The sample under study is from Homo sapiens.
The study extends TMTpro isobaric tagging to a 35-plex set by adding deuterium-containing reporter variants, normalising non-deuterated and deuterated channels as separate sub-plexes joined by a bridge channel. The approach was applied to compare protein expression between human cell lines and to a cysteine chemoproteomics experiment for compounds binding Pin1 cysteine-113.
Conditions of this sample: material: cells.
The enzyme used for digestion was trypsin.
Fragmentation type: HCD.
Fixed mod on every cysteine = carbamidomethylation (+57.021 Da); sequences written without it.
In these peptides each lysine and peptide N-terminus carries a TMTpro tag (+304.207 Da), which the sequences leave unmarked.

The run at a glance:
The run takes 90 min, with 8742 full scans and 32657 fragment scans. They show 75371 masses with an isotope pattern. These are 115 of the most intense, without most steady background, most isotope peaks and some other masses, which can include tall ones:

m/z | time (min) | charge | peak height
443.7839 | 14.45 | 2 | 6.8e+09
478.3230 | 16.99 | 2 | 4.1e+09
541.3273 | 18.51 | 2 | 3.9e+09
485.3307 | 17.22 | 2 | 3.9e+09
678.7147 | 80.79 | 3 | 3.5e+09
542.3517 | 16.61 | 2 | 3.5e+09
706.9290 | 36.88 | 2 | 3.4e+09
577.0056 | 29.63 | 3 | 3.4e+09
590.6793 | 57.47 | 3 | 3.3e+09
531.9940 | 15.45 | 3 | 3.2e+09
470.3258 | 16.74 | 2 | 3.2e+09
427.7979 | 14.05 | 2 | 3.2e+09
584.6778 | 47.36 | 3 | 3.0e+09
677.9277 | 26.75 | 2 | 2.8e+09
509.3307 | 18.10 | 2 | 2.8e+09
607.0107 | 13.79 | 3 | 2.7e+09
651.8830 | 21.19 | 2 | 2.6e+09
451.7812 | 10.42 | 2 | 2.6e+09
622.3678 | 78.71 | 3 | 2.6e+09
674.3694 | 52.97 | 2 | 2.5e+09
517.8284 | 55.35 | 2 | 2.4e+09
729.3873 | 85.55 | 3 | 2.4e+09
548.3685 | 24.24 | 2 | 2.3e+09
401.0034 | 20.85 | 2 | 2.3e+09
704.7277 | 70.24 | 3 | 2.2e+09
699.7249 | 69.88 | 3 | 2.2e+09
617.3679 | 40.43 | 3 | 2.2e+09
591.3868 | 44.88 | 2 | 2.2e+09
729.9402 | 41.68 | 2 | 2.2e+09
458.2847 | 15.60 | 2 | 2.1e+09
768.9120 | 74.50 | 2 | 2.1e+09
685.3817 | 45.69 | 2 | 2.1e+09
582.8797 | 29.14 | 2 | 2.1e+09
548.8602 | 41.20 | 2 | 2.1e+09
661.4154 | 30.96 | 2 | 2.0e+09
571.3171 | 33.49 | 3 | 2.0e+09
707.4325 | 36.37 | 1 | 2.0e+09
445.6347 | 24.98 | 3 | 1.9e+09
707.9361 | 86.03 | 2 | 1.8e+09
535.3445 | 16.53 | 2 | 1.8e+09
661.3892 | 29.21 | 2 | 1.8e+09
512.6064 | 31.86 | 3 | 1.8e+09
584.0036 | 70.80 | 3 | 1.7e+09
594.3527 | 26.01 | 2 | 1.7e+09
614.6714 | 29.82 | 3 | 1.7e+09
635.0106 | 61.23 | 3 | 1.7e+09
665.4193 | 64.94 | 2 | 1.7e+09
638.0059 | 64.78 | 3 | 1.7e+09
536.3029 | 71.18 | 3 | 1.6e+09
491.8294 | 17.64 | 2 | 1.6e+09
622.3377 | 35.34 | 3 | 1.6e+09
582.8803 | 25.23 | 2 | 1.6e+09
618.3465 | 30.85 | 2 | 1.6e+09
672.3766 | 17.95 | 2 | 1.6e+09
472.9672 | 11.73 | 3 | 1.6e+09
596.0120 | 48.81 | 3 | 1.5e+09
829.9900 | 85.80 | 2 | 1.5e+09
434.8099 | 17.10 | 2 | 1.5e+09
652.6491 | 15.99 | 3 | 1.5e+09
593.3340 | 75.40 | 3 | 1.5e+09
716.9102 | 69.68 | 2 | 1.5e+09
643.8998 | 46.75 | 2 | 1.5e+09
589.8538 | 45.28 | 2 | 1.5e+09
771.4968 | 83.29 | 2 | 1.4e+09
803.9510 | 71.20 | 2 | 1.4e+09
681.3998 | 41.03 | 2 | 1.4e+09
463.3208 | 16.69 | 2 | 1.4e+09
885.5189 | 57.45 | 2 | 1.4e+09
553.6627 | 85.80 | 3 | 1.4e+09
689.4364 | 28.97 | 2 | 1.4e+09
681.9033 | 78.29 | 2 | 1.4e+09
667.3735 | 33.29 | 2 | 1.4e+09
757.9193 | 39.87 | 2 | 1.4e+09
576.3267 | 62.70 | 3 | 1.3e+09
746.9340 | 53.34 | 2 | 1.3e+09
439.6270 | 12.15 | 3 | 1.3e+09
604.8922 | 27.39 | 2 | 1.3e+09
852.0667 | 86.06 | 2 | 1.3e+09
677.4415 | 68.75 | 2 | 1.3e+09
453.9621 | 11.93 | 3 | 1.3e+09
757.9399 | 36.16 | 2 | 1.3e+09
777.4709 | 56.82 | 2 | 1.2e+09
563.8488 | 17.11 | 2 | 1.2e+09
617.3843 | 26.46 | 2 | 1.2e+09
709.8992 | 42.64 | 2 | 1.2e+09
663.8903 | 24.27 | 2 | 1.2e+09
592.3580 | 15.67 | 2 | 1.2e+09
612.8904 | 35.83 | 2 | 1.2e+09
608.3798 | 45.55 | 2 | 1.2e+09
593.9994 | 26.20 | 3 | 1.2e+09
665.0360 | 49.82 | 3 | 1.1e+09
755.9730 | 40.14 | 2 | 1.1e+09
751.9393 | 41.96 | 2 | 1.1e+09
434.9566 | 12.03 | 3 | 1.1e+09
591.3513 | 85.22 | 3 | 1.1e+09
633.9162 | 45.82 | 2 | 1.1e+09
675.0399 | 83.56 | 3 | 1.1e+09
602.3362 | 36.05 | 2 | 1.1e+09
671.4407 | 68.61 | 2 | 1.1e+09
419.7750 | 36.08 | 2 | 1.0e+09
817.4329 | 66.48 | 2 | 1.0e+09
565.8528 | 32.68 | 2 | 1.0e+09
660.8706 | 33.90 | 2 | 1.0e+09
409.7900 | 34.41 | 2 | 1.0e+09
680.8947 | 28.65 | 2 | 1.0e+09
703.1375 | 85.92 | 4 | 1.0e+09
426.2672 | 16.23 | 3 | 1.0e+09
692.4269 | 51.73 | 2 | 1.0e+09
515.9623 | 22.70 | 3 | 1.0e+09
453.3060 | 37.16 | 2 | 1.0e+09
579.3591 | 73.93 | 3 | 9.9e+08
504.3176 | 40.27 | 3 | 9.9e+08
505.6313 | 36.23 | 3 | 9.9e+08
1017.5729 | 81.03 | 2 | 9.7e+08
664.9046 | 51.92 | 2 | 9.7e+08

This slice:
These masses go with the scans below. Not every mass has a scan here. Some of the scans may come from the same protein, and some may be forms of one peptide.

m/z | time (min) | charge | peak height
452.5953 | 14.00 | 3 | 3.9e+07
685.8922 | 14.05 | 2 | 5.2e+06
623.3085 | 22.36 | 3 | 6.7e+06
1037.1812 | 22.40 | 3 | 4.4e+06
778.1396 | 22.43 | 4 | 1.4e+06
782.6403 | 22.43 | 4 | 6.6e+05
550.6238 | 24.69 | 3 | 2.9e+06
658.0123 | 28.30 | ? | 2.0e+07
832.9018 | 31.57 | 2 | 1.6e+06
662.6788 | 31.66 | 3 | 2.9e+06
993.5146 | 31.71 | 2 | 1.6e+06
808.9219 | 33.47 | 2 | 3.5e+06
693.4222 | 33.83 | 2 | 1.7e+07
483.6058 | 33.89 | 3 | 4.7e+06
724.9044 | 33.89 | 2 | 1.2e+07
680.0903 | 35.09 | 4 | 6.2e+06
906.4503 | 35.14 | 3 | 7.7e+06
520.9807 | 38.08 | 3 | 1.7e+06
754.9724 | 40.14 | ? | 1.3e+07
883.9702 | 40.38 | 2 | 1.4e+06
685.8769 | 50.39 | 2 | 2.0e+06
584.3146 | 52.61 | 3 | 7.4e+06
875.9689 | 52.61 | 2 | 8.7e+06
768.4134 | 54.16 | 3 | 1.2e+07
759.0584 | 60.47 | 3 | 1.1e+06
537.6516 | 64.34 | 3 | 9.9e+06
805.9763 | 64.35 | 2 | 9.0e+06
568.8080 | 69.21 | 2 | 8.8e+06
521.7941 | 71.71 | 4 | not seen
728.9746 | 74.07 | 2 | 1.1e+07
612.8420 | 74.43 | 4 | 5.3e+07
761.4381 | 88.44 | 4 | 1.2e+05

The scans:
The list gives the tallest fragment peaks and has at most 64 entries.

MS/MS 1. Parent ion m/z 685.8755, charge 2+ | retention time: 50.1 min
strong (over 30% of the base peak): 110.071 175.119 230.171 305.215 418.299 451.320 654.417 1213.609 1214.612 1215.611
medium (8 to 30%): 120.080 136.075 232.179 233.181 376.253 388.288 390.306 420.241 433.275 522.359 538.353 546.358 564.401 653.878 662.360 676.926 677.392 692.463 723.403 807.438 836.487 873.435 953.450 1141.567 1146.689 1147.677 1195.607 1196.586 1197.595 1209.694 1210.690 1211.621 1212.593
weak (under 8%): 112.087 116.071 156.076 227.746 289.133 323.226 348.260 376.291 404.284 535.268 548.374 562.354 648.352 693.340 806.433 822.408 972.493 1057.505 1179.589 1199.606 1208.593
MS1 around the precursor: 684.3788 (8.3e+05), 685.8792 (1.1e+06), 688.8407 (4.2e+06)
Suggested sequence: IMSSIQTMR
Probability correct: 0.90
Source protein: Ephrin type-A receptor 7 (EPHA7, Q15375)
Annotation: y1 175.119, y4 535.268, y5 648.352, y7 822.408, y8 953.450, b1 418.299, b4 723.403, b5 836.487, y2-NH3 289.133, b8-NH3 1179.589, a1 390.306, immonium R-NH3 112.087, intact tag 305.215

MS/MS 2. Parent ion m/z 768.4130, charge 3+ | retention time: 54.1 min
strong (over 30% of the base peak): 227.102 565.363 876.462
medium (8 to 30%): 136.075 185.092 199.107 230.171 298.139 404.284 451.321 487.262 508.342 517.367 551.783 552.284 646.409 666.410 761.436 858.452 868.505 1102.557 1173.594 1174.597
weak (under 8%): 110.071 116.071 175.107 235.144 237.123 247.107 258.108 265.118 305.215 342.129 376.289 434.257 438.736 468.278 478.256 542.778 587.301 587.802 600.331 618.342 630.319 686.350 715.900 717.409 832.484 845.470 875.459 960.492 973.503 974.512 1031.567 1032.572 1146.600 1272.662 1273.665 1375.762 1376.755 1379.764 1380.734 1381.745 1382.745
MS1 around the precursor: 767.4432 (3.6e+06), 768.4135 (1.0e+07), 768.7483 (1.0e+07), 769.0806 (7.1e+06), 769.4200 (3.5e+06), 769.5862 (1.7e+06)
Suggested sequence: VIEDDPEAVYTTTGGK
Probability correct: 0.99
Source protein: Ephrin type-A receptor 7 (EPHA7, Q15375)
Annotation: y1 451.321, y2 508.342, y3 565.363, y4 666.410, y6 868.505, y7 1031.567, b1 404.284, b2 517.367, b3 646.409, b4 761.436, b5 876.462, b7 1102.557, b8 1173.594, b9 1272.662, b5-H2O 858.452, a1 376.289, internal PE-CO 199.107, internal PE 227.102, internal YT-CO 237.123, internal YT-H2O 247.107, internal YT 265.118, internal PEA 298.139, internal DPE 342.129, immonium Y 136.075, intact tag 305.215, y7 iso1 1032.572, b8 iso1 1174.597, b9 iso1 1273.665

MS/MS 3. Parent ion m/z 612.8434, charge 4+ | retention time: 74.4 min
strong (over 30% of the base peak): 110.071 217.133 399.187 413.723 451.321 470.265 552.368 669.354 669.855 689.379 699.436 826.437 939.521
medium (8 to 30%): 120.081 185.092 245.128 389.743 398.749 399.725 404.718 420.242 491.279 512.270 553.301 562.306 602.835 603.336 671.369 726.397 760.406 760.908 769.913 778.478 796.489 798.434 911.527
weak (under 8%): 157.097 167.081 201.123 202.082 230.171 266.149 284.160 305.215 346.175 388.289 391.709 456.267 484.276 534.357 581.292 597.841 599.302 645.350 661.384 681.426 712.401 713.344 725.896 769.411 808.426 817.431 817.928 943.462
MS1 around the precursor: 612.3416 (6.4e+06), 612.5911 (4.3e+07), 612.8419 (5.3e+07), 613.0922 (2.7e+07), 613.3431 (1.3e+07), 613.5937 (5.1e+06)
Suggested sequence: DAPTHLPSVDLSNPFTK picked at isotope +1
Probability correct: 0.95
Source protein: Regulation of nuclear pre-mRNA domain-containing protein 2 (RPRD2, Q5VT52)
Annotation: y1 451.321, y2 552.368, y3 699.436, y4 796.489, y4^2 398.749, b1 420.242, b2 491.279, b4 689.379, b5 826.437, b5^2 413.723, b6 939.521, b6^2 470.265, b8^2 562.306, b10^2 669.354, b11^2 725.896, b12^2 769.411, y2-H2O 534.357, y3-H2O 681.426, y4-H2O 778.478, y4-H2O^2 389.743, b4-H2O 671.369, b5-H2O 808.426, b5-H2O^2 404.718, b8-H2O^2 553.301, b9-H2O^2 602.835, b12-H2O^2 760.406, b13-H2O^2 817.431, b13-NH3^2 817.928, a4 661.384, a6 911.527, internal PS-CO 157.097, internal PS-H2O 167.081, internal PS 185.092, internal LS 201.123, internal SN 202.082, internal PF-CO 217.133, internal PF 245.128, internal PSV-H2O 266.149, internal PSV 284.160, internal PFT 346.175, internal PSVD 399.187, internal PSVDL 512.270, internal PSVDLS 599.302, immonium H 110.071, immonium F 120.081, intact tag 305.215, b9-H2O^2 iso1 603.336, b10^2 iso1 669.855, b11^2 iso1 726.397, b12-H2O^2 iso1 760.908, b12^2 iso1 769.913

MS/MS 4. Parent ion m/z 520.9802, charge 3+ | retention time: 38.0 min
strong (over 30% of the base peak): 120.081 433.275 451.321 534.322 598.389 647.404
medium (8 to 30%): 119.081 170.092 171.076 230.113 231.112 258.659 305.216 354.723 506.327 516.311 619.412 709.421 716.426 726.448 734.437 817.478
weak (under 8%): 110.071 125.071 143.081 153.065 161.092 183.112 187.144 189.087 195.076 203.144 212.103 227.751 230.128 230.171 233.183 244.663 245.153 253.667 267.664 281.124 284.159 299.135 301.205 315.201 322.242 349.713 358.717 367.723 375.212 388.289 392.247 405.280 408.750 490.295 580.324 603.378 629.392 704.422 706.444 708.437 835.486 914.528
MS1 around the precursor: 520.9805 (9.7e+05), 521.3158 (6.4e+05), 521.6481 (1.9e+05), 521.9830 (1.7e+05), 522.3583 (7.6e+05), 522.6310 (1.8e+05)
Suggested sequence: QTLSTQFK
Probability correct: 0.99
Source protein: Myb-binding protein 1A (MYBBP1A, Q9BQG0)
Annotation: y1 451.321, y2 598.389, y3 726.448, y5 914.528, b1 433.275, b2 534.322, b3 647.404, b4 734.437, b5 835.486, y3-H2O 708.437, y3-NH3 709.421, b2-H2O 516.311, b3-H2O 629.392, b4-H2O 716.426, b5-H2O 817.478, a1 405.280, a2 506.327, a3 619.412, a4 706.444, internal ST-CO 161.092, internal ST-H2O 171.076, internal ST 189.087, internal TQ-H2O 212.103, internal TQ 230.113, immonium F 120.081, intact tag 305.216

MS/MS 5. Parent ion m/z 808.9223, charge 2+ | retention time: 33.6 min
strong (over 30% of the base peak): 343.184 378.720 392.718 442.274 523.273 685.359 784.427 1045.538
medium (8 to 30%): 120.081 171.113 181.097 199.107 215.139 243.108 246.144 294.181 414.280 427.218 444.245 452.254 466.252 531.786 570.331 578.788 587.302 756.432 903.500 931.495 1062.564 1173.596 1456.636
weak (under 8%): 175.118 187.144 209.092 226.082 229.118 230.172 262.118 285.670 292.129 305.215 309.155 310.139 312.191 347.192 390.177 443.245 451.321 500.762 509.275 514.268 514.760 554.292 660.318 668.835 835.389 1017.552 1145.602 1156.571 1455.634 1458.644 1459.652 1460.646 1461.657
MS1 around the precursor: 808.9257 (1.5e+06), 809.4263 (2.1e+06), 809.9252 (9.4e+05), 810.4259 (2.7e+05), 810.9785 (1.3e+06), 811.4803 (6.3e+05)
Suggested sequence: HQDVFNQPTLN
Probability correct: 0.99
Source protein: Fumarylacetoacetase (FAH, P16930)
Annotation: y2 246.144, y3 347.192, y4 444.245, b1 442.274, b2 570.331, b3 685.359, b4 784.427, b5 931.495, b5^2 466.252, b6 1045.538, b6^2 523.273, b7 1173.596, b7^2 587.302, y2-NH3 229.118, y4-NH3 427.218, y5-H2O 554.292, b6-H2O^2 514.268, b6-NH3^2 514.760, b7-NH3 1156.571, b7-NH3^2 578.788, a1 414.280, a4 756.432, a5 903.500, a7 1145.602, internal PT-CO 171.113, internal PT-H2O 181.097, internal TL-CO 187.144, internal PT 199.107, internal TL 215.139, internal NQ 243.108, internal FN 262.118, internal PTL-H2O 294.181, internal PTL 312.191, internal FNQ 390.177, immonium F 120.081, intact tag 305.215

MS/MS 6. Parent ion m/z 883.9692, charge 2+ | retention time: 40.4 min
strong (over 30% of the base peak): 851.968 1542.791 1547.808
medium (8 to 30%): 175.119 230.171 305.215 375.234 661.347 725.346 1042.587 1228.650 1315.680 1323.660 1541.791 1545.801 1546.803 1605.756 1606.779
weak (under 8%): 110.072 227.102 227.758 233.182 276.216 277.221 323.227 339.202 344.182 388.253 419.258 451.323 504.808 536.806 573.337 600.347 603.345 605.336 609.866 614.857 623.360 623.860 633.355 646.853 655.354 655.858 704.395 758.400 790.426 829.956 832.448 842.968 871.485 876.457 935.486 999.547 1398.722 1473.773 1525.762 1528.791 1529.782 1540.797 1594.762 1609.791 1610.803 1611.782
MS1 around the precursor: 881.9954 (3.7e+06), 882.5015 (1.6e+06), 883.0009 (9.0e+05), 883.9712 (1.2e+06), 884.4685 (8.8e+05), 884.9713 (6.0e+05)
Suggested sequence: M[Oxidation]SGEPIQTVESIR
Probability correct: 0.99
Source protein: Regulation of nuclear pre-mRNA domain-containing protein 2 (RPRD2, Q5VT52)
Annotation: y1 175.119, y3 375.234, y5 603.345, y6 704.395, y7 832.448, y9 1042.587, y11 1228.650, y12 1315.680, b4 725.346, b6 935.486, b4-CH4SO 661.347, b5-CH4SO 758.400, b6-CH4SO 871.485, b7-CH4SO 999.547, precursor-CH4SO^2 851.968, intact tag 305.215

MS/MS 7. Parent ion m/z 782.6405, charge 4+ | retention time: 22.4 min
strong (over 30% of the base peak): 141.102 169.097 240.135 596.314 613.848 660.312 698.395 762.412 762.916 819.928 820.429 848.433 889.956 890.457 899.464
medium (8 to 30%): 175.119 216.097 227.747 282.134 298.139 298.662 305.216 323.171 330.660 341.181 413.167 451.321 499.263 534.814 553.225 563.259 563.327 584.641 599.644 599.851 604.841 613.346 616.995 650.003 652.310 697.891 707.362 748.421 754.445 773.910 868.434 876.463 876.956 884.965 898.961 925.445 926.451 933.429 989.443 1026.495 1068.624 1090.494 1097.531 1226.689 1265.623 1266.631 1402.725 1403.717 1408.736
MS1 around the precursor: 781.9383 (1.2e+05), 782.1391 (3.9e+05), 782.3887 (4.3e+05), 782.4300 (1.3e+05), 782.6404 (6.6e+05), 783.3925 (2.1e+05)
Suggested sequence: KSEDGTPAEDGTPAATGGSQPPSM[Oxidation]GR picked at isotope +2
Probability correct: 0.98
Source protein: Myb-binding protein 1A (MYBBP1A, Q9BQG0)
Annotation: y1 175.119, y5 563.259, y5^2 282.134, y6 660.312, y6^2 330.660, y10 989.443, y11 1090.494, b4 1068.624, b4^2 534.814, b5^2 563.327, b6 1226.689, b6^2 613.848, b8^2 697.891, b9^2 762.412, b10^2 819.928, b11^2 848.433, b12^2 898.961, y5-CH4SO 499.263, y6-CH4SO 596.314, y6-CH4SO^2 298.662, y10-CH4SO 925.445, y11-CH4SO 1026.495, y12-CH4SO 1097.531, y14-CH4SO 1265.623, b6-H2O^2 604.841, b12-H2O^2 889.956, b12-NH3^2 890.457, internal PA-CO 141.102, internal PA 169.097, internal SQ 216.097, internal PAA 240.135, internal PAE 298.139, internal QPP 323.171, internal TPAA 341.181, internal PAED 413.167, intact tag 305.216, b8^2 iso1 698.395, b9^2 iso1 762.916, b10^2 iso1 820.429, b12^2 iso1 899.464, y10-CH4SO iso1 926.451, y14-CH4SO iso1 1266.631

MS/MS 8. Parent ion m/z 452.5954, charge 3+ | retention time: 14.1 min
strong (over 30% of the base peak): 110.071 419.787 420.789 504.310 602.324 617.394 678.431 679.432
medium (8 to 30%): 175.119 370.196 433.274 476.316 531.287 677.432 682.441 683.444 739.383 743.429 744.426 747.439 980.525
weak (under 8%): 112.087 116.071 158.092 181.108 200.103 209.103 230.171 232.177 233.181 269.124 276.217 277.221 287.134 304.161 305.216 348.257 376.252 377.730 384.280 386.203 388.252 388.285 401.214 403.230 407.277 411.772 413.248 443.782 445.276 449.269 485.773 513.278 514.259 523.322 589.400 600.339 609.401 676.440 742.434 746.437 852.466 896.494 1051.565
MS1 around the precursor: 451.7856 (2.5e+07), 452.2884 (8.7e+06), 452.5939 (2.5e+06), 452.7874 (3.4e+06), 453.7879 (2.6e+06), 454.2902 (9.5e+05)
Suggested sequence: AGALHAQVER
Probability correct: 0.99
Source protein: Myb-binding protein 1A (MYBBP1A, Q9BQG0)
Annotation: y1 175.119, y2 304.161, y3 403.230, y4 531.287, y5 602.324, y6 739.383, y6^2 370.196, y7 852.466, y9 980.525, b1 376.252, b2 433.274, b3 504.310, b4 617.394, b5^2 377.730, b6^2 413.248, y1-NH3 158.092, y2-NH3 287.134, y3-NH3 386.203, y4-H2O 513.278, y4-NH3 514.259, a1 348.257, a3 476.316, a4 589.400, internal HA-CO 181.108, internal AQ 200.103, internal HA 209.103, immonium H 110.071, immonium R-NH3 112.087, intact tag 305.216

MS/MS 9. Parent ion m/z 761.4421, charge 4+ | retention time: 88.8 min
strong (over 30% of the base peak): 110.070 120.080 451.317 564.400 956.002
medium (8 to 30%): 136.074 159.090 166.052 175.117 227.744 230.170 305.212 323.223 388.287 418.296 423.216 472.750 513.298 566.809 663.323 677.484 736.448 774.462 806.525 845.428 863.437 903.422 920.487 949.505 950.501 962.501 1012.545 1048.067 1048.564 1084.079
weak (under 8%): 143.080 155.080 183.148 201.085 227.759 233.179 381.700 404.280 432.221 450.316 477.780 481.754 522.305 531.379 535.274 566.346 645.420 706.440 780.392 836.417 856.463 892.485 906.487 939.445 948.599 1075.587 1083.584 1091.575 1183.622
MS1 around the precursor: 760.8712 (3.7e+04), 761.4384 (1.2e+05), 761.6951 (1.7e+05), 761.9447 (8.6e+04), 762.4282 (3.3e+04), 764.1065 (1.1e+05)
Suggested sequence: DDQVTVIGAGVTLHEALAAAELLK
Probability correct: 0.99
Source protein: Transketolase (TKT, P29401)
Annotation: y1 451.317, y2 564.400, y3 677.484, y4 806.525, y6 948.599, b3 663.323, b5 863.437, b6 962.501, b7 1075.587, b15^2 920.487, b16^2 956.002, b17^2 1012.545, b18^2 1048.067, b19^2 1083.584, b21^2 1183.622, b5-H2O 845.428, internal AA 143.080, internal EA 201.085, immonium H 110.070, intact tag 305.212, b18^2 iso1 1048.564, b19^2 iso1 1084.079

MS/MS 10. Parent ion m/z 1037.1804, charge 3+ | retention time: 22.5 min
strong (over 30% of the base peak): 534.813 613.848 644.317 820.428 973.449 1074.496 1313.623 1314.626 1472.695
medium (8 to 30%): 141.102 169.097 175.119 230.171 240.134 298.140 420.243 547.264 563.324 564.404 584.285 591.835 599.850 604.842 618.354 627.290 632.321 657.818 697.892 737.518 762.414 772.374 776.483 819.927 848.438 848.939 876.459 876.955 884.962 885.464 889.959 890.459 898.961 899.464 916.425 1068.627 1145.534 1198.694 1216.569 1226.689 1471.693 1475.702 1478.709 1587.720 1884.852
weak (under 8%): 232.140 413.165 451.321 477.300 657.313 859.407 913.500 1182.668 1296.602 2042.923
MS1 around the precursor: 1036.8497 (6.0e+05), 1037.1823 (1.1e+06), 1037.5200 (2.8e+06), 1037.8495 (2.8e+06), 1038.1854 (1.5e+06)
Suggested sequence: KSEDGTPAEDGTPAATGGSQPPSMGR
Probability correct: 0.99
Source protein: Myb-binding protein 1A (MYBBP1A, Q9BQG0)
Annotation: y1 175.119, y2 232.140, y5 547.264, y6 644.317, y7 772.374, y8 859.407, y9 916.425, y10 973.449, y11 1074.496, y12 1145.534, y13 1216.569, y14 1313.623, y14^2 657.313, y16 1471.693, b1 737.518, b3^2 477.300, b4 1068.627, b4^2 534.813, b5^2 563.324, b6 1226.689, b6^2 613.848, b8^2 697.892, b9^2 762.414, b10^2 819.927, b11^2 848.438, b12^2 898.961, y6-NH3 627.290, y14-NH3 1296.602, b6-H2O^2 604.842, b12-H2O^2 889.959, a6 1198.694, internal PA-CO 141.102, internal PA 169.097, internal PAA 240.134, internal PAE 298.140, internal PAED 413.165, y14^2 iso1 657.818, b10^2 iso1 820.428, b11^2 iso1 848.939, b12-H2O^2 iso1 890.459, b12^2 iso1 899.464, y14 iso1 1314.626, y16 iso1 1472.695

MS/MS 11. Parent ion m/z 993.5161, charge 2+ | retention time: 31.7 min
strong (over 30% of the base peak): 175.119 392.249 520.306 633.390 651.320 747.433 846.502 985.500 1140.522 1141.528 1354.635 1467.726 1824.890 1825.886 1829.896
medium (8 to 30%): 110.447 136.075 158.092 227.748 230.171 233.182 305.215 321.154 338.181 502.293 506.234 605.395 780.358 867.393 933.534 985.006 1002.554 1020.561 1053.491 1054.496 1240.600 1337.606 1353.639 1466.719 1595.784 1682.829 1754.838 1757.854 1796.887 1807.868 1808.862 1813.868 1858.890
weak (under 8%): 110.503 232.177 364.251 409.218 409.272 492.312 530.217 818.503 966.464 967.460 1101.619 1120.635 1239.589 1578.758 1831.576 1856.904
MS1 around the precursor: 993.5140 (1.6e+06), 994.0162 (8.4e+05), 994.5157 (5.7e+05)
Suggested sequence: SQLNVSSVSEQNAYR
Probability correct: 0.99
Source protein: Nucleic acid dioxygenase ALKBH1 (ALKBH1, Q13686)
Annotation: y1 175.119, y2 338.181, y3 409.218, y5 651.320, y6 780.358, y7 867.393, y8 966.464, y9 1053.491, y10 1140.522, y11 1239.589, y12 1353.639, y13 1466.719, b1 392.249, b2 520.306, b3 633.390, b4 747.433, b5 846.502, b6 933.534, b7 1020.561, y1-NH3 158.092, y2-NH3 321.154, y4-NH3 506.234, b2-H2O 502.293, b7-H2O 1002.554, b8-H2O 1101.619, a1 364.251, a2 492.312, a3 605.395, a5 818.503, precursor-NH3^2 985.006, immonium Y 136.075, intact tag 305.215, y8 iso1 967.460, precursor-NH3^2 iso1 985.500, y9 iso1 1054.496

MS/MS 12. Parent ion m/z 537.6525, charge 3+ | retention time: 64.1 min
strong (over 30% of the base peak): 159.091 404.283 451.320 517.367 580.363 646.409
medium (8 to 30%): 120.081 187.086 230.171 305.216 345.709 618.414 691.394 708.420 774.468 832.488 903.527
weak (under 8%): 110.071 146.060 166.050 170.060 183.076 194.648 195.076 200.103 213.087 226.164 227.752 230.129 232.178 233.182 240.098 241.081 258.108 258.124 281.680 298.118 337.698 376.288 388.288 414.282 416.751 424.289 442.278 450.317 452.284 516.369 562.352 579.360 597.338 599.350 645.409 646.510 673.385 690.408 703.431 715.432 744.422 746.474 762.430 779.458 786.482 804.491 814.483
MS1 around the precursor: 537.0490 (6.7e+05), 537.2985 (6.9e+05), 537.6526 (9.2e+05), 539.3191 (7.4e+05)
Suggested sequence: VLEWAQEK
Probability correct: 0.99
Source protein: Protein FAM118B (FAM118B, Q9BPY3)
Annotation: y1 451.320, y1^2 226.164, y2 580.363, y3 708.420, y4 779.458, b1 404.283, b2 517.367, b3 646.409, b4 832.488, b5 903.527, y2-H2O 562.352, y2-H2O^2 281.680, y3-H2O 690.408, y3-NH3 691.394, y3-H2O^2 345.709, y4-NH3 762.430, b4-H2O 814.483, a1 376.288, a3 618.414, a4 804.491, internal AQ 200.103, internal WA-CO 230.129, internal QE-H2O 240.098, internal QE 258.108, internal WA 258.124, immonium W 159.091, intact tag 305.216

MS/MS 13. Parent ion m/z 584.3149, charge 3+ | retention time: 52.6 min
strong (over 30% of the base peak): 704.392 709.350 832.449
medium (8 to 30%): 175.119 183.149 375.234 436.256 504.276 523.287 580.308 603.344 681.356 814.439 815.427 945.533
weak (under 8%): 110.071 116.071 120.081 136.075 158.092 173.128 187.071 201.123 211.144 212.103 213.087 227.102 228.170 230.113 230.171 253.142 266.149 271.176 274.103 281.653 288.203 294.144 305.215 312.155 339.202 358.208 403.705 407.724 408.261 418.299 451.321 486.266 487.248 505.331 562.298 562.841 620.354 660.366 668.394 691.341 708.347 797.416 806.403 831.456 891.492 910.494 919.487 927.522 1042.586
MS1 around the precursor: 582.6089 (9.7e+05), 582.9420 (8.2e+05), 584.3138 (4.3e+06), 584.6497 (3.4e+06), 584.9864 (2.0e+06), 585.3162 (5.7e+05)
Compared with scan 6, the neutral mass is about 16.00 Da lighter. The peaks in common include that scan's y1, y3, y5, y6, y7 and y9. Moved by the same mass: scan 6's b4 to 709.350, b6 to 919.487.
Suggested sequence: MSGEPIQTVESIR
Probability correct: 0.99
Source protein: Regulation of nuclear pre-mRNA domain-containing protein 2 (RPRD2, Q5VT52)
Annotation: y1 175.119, y2 288.203, y3 375.234, y4 504.276, y5 603.344, y6 704.392, y7 832.449, y8 945.533, y9 1042.586, b1 436.256, b2 523.287, b3 580.308, b4 709.350, b5 806.403, b6 919.487, y1-NH3 158.092, y2-NH3 271.176, y3-NH3 358.208, y4-H2O 486.266, y4-NH3 487.248, y7-H2O 814.439, y7-NH3 815.427, y7-H2O^2 407.724, y8-H2O 927.522, b3-H2O 562.298, b4-H2O 691.341, a1 408.261, a4 681.356, a6 891.492, internal TV-CO 173.128, internal PI-CO 183.149, internal GE 187.071, internal TV 201.123, internal PI 211.144, internal QT-H2O 212.103, internal EP 227.102, internal QT 230.113, internal SGE 274.103, internal PIQ 339.202, intact tag 305.215

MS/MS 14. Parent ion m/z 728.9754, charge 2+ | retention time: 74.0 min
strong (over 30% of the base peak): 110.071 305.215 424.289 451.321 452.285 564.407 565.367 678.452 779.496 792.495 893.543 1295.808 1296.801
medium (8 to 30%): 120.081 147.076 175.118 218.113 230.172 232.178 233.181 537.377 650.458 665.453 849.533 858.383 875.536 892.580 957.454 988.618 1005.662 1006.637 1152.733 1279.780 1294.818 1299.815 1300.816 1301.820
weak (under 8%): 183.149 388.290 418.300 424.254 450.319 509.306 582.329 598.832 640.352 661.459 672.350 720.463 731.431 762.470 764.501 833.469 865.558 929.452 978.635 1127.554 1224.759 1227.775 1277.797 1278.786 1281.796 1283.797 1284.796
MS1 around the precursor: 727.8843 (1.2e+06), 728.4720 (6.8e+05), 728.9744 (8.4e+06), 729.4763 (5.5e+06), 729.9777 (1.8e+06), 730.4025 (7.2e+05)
Suggested sequence: FLINTIK
Probability correct: 0.50
Lower-ranked matches: FLINTLK [0.50]
The I/L forms fit the peaks equally well.
Source protein: cAMP-regulated phosphoprotein 21 (ARPP21, Q9UBL0) (or a close relative)
Annotation (best match): y1 451.321, y2 564.407, y3 665.453, y4 779.496, y5 892.580, y6 1005.662, b1 452.285, b2 565.367, b3 678.452, b4 792.495, b5 893.543, y4-NH3 762.470, b5-H2O 875.536, b6-H2O 988.618, a1 424.289, a2 537.377, a3 650.458, a4 764.501, precursor-NH3^2 720.463, immonium F 120.081, intact tag 305.215

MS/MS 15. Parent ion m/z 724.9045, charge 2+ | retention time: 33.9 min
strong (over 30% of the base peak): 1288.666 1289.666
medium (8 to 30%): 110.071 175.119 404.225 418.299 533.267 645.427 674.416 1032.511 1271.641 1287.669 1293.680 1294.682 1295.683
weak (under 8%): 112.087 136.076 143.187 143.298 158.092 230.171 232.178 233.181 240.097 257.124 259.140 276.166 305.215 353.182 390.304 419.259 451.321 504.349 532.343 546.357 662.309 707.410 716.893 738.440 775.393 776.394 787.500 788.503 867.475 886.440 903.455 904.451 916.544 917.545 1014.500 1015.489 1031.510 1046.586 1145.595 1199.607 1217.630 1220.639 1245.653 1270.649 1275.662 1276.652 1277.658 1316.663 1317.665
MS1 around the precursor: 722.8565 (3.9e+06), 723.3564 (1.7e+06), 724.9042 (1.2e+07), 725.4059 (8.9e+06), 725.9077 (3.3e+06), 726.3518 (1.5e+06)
Suggested sequence: LQQLEEQTR
Probability correct: 0.99
Source protein: Bridging integrator 3 (BIN3, Q9NQY0)
Annotation: y1 175.119, y2 276.166, y3 404.225, y4 533.267, y5 662.309, y6 775.393, y7 903.455, y8 1031.510, b1 418.299, b2 546.357, b3 674.416, b4 787.500, b5 916.544, y1-NH3 158.092, y2-NH3 259.140, a1 390.304, immonium R-NH3 112.087, intact tag 305.215

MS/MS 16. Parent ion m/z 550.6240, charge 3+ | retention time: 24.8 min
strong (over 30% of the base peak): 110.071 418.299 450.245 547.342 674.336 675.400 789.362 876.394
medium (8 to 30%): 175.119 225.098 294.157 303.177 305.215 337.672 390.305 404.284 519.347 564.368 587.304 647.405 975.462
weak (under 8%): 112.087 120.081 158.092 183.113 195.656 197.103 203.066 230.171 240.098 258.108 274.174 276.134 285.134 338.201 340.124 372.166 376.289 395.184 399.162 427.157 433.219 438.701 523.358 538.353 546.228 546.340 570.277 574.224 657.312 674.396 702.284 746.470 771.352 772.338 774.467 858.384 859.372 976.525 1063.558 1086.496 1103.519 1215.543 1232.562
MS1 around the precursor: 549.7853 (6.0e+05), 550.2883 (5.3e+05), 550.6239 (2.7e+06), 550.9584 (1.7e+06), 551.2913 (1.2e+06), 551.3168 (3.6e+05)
Suggested sequence: LEQVSDSHFQR
Probability correct: 0.99
Source protein: Nuclear receptor corepressor 1 (NCOR1, O75376)
Annotation: y1 175.119, y2 303.177, y3 450.245, y4 587.304, y4^2 294.157, y5 674.336, y5^2 337.672, y6 789.362, y6^2 395.184, y7 876.394, y7^2 438.701, y8 975.462, y9 1103.519, y10 1232.562, b1 418.299, b2 547.342, b3 675.400, b4 774.467, b6 976.525, b7 1063.558, y1-NH3 158.092, y3-NH3 433.219, y4-NH3 570.277, y5-NH3 657.312, y6-H2O 771.352, y6-NH3 772.338, y7-H2O 858.384, y7-NH3 859.372, y9-NH3 1086.496, y10-NH3 1215.543, a1 390.305, a2 519.347, a3 647.405, a4 746.470, internal SH-CO 197.103, internal SD 203.066, internal SH 225.098, internal EQ-H2O 240.098, internal EQ 258.108, internal FQ 276.134, internal HF 285.134, internal DSH 340.124, internal SHF 372.166, internal SDSH 427.157, immonium H 110.071, immonium R-NH3 112.087, immonium F 120.081, intact tag 305.215

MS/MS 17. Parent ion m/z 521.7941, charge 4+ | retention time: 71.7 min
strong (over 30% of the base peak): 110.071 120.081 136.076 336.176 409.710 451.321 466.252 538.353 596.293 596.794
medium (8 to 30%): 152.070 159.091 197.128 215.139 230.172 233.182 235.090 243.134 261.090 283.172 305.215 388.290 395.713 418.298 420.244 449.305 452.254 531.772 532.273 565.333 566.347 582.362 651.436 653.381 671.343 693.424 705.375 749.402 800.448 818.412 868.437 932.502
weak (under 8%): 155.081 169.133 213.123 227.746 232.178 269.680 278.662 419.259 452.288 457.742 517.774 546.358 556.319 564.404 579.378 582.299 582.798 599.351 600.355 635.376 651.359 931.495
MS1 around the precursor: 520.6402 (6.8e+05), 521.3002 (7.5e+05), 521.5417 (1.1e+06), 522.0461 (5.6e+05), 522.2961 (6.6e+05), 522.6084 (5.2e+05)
Suggested sequence: NHDFLMEIQLSK picked at isotope +1
Probability correct: 0.99
Source protein: Autophagy-related protein 2 homolog B (ATG2B, Q96BY7)
Annotation: y1 451.321, y2 538.353, y2^2 269.680, y3 651.436, b1 419.259, b2 556.319, b2^2 278.662, b3 671.343, b3^2 336.176, b4 818.412, b4^2 409.710, b5 931.495, b5^2 466.252, b6^2 531.772, b7^2 596.293, b5-NH3^2 457.742, internal EI-CO 215.139, internal EI 243.134, internal ME 261.090, immonium H 110.071, immonium F 120.081, intact tag 305.215, b6^2 iso1 532.273, b7^2 iso1 596.794, b5 iso1 932.502

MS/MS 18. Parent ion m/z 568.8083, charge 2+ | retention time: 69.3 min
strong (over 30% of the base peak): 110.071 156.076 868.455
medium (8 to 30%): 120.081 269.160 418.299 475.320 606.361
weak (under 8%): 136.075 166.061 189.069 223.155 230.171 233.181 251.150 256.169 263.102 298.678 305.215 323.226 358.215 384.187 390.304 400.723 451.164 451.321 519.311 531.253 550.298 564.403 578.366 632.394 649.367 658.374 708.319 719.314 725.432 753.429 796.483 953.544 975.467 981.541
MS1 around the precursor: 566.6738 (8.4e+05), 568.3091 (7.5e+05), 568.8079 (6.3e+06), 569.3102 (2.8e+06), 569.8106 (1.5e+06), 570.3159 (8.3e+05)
Suggested sequence: LGMFDLH
Probability correct: 0.99
Source protein: Alpha-1-antiproteinase (SERPINA1, P34955, Bos taurus), a common contaminant
Annotation: y1 156.076, y2 269.160, y3 384.187, y4 531.253, y6 719.314, b1 418.299, b2 475.320, b3 606.361, b4 753.429, b5 868.455, b6 981.541, y2-H2O 251.150, a1 390.304, a3 578.366, a4 725.432, a6 953.544, internal GM 189.069, internal FD 263.102, internal GMFD 451.164, immonium H 110.071, immonium F 120.081, intact tag 305.215

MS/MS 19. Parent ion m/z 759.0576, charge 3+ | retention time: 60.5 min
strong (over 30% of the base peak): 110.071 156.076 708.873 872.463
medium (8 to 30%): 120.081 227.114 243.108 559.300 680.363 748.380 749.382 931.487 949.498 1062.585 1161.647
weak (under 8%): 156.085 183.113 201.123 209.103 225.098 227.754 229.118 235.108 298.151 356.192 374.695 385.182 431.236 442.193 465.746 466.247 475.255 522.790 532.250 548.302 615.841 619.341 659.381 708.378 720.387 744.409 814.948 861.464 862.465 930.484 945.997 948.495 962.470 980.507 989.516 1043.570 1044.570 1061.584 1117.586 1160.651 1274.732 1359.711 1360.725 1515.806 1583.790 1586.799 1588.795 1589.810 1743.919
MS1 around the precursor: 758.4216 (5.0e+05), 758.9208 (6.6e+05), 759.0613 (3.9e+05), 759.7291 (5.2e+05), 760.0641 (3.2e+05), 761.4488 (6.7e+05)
Suggested sequence: QSRPGTADLEGVIDFSAAH
Probability correct: 0.99
Source protein: Nucleic acid dioxygenase ALKBH1 (ALKBH1, Q13686)
Annotation: y1 156.076, y2 227.114, y3 298.151, y4 385.182, y5 532.250, b8 1117.586, b8^2 559.300, b9^2 615.841, b10 1359.711, b10^2 680.363, b11^2 708.873, b12 1515.806, b13^2 814.948, b14 1743.919, b14^2 872.463, b15^2 945.997, b16^2 989.516, y2-H2O 209.103, b3-NH3 659.381, b16-H2O^2 980.507, internal DL-CO 201.123, internal DL 229.118, internal FS 235.108, internal PGTAD 442.193, internal VIDF 475.255, immonium H 110.071, immonium F 120.081, b10 iso1 1360.725

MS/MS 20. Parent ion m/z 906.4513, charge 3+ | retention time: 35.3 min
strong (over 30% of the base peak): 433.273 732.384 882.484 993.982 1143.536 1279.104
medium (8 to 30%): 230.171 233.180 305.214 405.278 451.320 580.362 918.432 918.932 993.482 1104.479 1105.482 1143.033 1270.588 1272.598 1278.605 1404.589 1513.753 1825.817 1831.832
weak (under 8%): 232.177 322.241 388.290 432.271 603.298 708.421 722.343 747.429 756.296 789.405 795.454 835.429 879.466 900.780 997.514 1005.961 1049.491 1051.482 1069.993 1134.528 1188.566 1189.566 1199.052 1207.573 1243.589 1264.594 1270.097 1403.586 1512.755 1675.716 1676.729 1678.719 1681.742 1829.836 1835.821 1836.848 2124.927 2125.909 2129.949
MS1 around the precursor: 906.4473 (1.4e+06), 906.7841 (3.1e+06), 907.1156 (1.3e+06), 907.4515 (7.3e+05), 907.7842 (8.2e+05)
Suggested sequence: QPSDGMERPSSLMDSSQEK
Probability correct: 0.99
Source protein: Regulation of nuclear pre-mRNA domain-containing protein 2 (RPRD2, Q5VT52)
Annotation: y1 451.320, y2 580.362, y3 708.421, y4 795.454, y5 882.484, y6 997.514, y11 1512.755, y15^2 993.482, y18^2 1143.033, b1 433.273, b4 732.384, b5 789.405, b7 1049.491, b8^2 603.298, b14^2 918.432, y18-NH3^2 1134.528, b8-NH3 1188.566, a1 405.278, precursor-NH3^3 900.780, intact tag 305.214, b14^2 iso1 918.932, b8-NH3 iso1 1189.566, y11 iso1 1513.753

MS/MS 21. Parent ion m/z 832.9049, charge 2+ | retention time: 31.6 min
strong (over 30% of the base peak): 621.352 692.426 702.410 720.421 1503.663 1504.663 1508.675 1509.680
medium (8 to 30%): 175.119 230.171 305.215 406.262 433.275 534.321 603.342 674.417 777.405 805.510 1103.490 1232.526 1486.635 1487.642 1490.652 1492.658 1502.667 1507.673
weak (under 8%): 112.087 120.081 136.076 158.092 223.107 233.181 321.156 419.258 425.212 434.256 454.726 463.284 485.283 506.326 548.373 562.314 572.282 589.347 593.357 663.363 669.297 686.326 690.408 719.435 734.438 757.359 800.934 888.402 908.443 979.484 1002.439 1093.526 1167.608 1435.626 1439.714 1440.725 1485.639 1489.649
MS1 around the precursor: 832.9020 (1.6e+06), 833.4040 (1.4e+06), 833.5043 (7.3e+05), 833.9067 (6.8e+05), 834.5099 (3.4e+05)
Suggested sequence: QETNMANFSYR
Probability correct: 0.99
Source protein: Ras-associated and pleckstrin homology domains-containing protein 1 (RAPH1, Q70E73)
Annotation: y1 175.119, y3 425.212, y4 572.282, y5 686.326, y6 757.359, y7 888.402, y8 1002.439, y9 1103.490, y10 1232.526, b1 433.275, b2 562.314, b3 663.363, b4 777.405, b5 908.443, b6 979.484, b7 1093.526, y1-NH3 158.092, y2-NH3 321.156, y5-NH3 669.297, a2 534.321, immonium R-NH3 112.087, immonium F 120.081, immonium Y 136.076, intact tag 305.215

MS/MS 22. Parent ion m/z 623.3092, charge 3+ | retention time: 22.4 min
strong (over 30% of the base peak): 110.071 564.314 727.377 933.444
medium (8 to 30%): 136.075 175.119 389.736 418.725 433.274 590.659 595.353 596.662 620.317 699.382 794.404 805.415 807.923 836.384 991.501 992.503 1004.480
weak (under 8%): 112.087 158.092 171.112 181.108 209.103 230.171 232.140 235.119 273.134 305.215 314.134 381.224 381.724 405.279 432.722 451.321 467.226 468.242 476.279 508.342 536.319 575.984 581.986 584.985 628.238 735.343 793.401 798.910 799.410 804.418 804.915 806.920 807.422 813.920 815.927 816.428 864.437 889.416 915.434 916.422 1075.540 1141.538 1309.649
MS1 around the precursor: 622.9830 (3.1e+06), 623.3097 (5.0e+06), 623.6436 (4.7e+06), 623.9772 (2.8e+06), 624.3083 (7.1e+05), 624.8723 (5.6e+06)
Suggested sequence: QMYHAPTDCATIR
Probability correct: 0.99
Source protein: E3 ubiquitin-protein ligase ARIH2 (ARIH2, O95376)
Annotation: y1 175.119, y5 620.317, y6 735.343, y7 836.384, y8 933.444, y8^2 467.226, y9 1004.480, y10 1141.538, b1 433.274, b2 564.314, b3 727.377, b4 864.437, b4^2 432.722, b5^2 468.242, y1-NH3 158.092, y8-H2O 915.434, y8-NH3 916.422, a1 405.279, a2 536.319, a3 699.382, internal HA-CO 181.108, internal HA 209.103, internal PTD 314.134, immonium H 110.071, immonium R-NH3 112.087, immonium Y 136.075, intact tag 305.215

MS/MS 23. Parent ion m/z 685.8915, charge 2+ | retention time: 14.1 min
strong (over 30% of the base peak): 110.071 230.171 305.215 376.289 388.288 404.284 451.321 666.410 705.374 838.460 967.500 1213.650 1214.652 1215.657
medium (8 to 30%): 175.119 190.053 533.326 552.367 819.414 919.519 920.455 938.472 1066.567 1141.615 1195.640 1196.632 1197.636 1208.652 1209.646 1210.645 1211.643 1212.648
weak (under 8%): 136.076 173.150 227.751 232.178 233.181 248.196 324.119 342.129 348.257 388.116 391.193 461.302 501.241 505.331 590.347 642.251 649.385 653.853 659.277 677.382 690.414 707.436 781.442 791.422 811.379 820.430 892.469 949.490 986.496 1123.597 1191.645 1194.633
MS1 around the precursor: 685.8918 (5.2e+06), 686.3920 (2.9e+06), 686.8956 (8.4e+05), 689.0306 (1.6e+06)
Suggested sequence: VEGDNTK
Probability correct: 0.99
Source protein: Nuclear receptor corepressor 1 (NCOR1, O75376)
Annotation: y1 451.321, y2 552.367, y3 666.410, y4 781.442, y5 838.460, y6 967.500, b1 404.284, b2 533.326, b3 590.347, b4 705.374, b5 819.414, y3-NH3 649.385, y6-H2O 949.490, a1 376.289, a2 505.331, a5 791.422, precursor-NH3^2 677.382, intact tag 305.215

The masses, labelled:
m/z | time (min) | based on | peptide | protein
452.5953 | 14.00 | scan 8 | AGALHAQVER | MYBBP1A
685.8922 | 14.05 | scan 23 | VEGDNTK | NCOR1
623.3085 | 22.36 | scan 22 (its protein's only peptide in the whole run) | QMYHAPTDCATIR | ARIH2 (rests on one peptide)
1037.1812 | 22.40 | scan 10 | KSEDGTPAEDGTPAATGGSQPPSMGR | MYBBP1A
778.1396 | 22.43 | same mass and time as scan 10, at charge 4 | KSEDGTPAEDGTPAATGGSQPPSMGR | MYBBP1A
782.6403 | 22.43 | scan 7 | KSEDGTPAEDGTPAATGGSQPPSM[Oxidation]GR picked at isotope +2 | MYBBP1A
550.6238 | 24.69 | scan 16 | LEQVSDSHFQR | NCOR1
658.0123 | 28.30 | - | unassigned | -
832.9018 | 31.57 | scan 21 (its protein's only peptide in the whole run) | QETNMANFSYR | RAPH1 (rests on one peptide)
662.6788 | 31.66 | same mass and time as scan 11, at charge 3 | SQLNVSSVSEQNAYR | ALKBH1
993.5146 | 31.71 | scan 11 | SQLNVSSVSEQNAYR | ALKBH1
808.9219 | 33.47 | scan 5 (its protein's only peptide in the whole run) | HQDVFNQPTLN | FAH (rests on one peptide)
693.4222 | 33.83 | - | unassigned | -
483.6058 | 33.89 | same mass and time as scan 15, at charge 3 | LQQLEEQTR | BIN3
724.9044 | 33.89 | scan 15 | LQQLEEQTR | BIN3
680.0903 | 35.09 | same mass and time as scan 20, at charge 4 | QPSDGMERPSSLMDSSQEK | RPRD2
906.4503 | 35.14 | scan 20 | QPSDGMERPSSLMDSSQEK | RPRD2
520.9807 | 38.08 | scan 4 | QTLSTQFK | MYBBP1A
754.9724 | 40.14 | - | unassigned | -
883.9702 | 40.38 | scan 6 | M[Oxidation]SGEPIQTVESIR | RPRD2
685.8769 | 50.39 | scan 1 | IMSSIQTMR | EPHA7
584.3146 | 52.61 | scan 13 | MSGEPIQTVESIR | RPRD2
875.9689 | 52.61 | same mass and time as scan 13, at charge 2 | MSGEPIQTVESIR | RPRD2
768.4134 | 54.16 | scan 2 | VIEDDPEAVYTTTGGK | EPHA7
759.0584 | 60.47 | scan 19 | QSRPGTADLEGVIDFSAAH | ALKBH1
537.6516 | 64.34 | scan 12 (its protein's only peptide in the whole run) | VLEWAQEK | FAM118B (rests on one peptide)
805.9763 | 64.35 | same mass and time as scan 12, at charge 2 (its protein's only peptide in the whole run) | VLEWAQEK | FAM118B (rests on one peptide)
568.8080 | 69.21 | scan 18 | LGMFDLH | SERPINA1 of Bos taurus, a contaminant
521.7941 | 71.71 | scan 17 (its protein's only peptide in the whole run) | NHDFLMEIQLSK picked at isotope +1 | ATG2B (rests on one peptide)
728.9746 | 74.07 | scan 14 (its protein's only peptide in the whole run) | FLINTIK (I or L uncertain) | ARPP21 (or a close relative) (rests on one peptide)
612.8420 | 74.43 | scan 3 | DAPTHLPSVDLSNPFTK picked at isotope +1 | RPRD2
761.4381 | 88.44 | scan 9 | DDQVTVIGAGVTLHEALAAAELLK | TKT

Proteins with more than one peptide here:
- Scans 1 and 2: 2 peptides of Ephrin type-A receptor 7 (EPHA7, Q15375). These scans cover residues 782-797 and 977-985 of its 998 residues.
- Scans 3, 6, 13 and 20: 3 peptides of Regulation of nuclear pre-mRNA domain-containing protein 2 (RPRD2, Q5VT52). These scans cover residues 802-820, 1098-1110 and 1230-1246 of its 1461 residues.
- Scans 4, 7, 8 and 10: 3 peptides of Myb-binding protein 1A (MYBBP1A, Q9BQG0). These scans cover residues 522-529, 897-906 and 1185-1210 of its 1328 residues.
- Scans 11 and 19: 2 peptides of Nucleic acid dioxygenase ALKBH1 (ALKBH1, Q13686). These scans cover residues 32-50 and 65-79 of its 389 residues.
- Scans 16 and 23: 2 peptides of Nuclear receptor corepressor 1 (NCOR1, O75376). These scans cover residues 111-121 and 836-842 of its 2440 residues.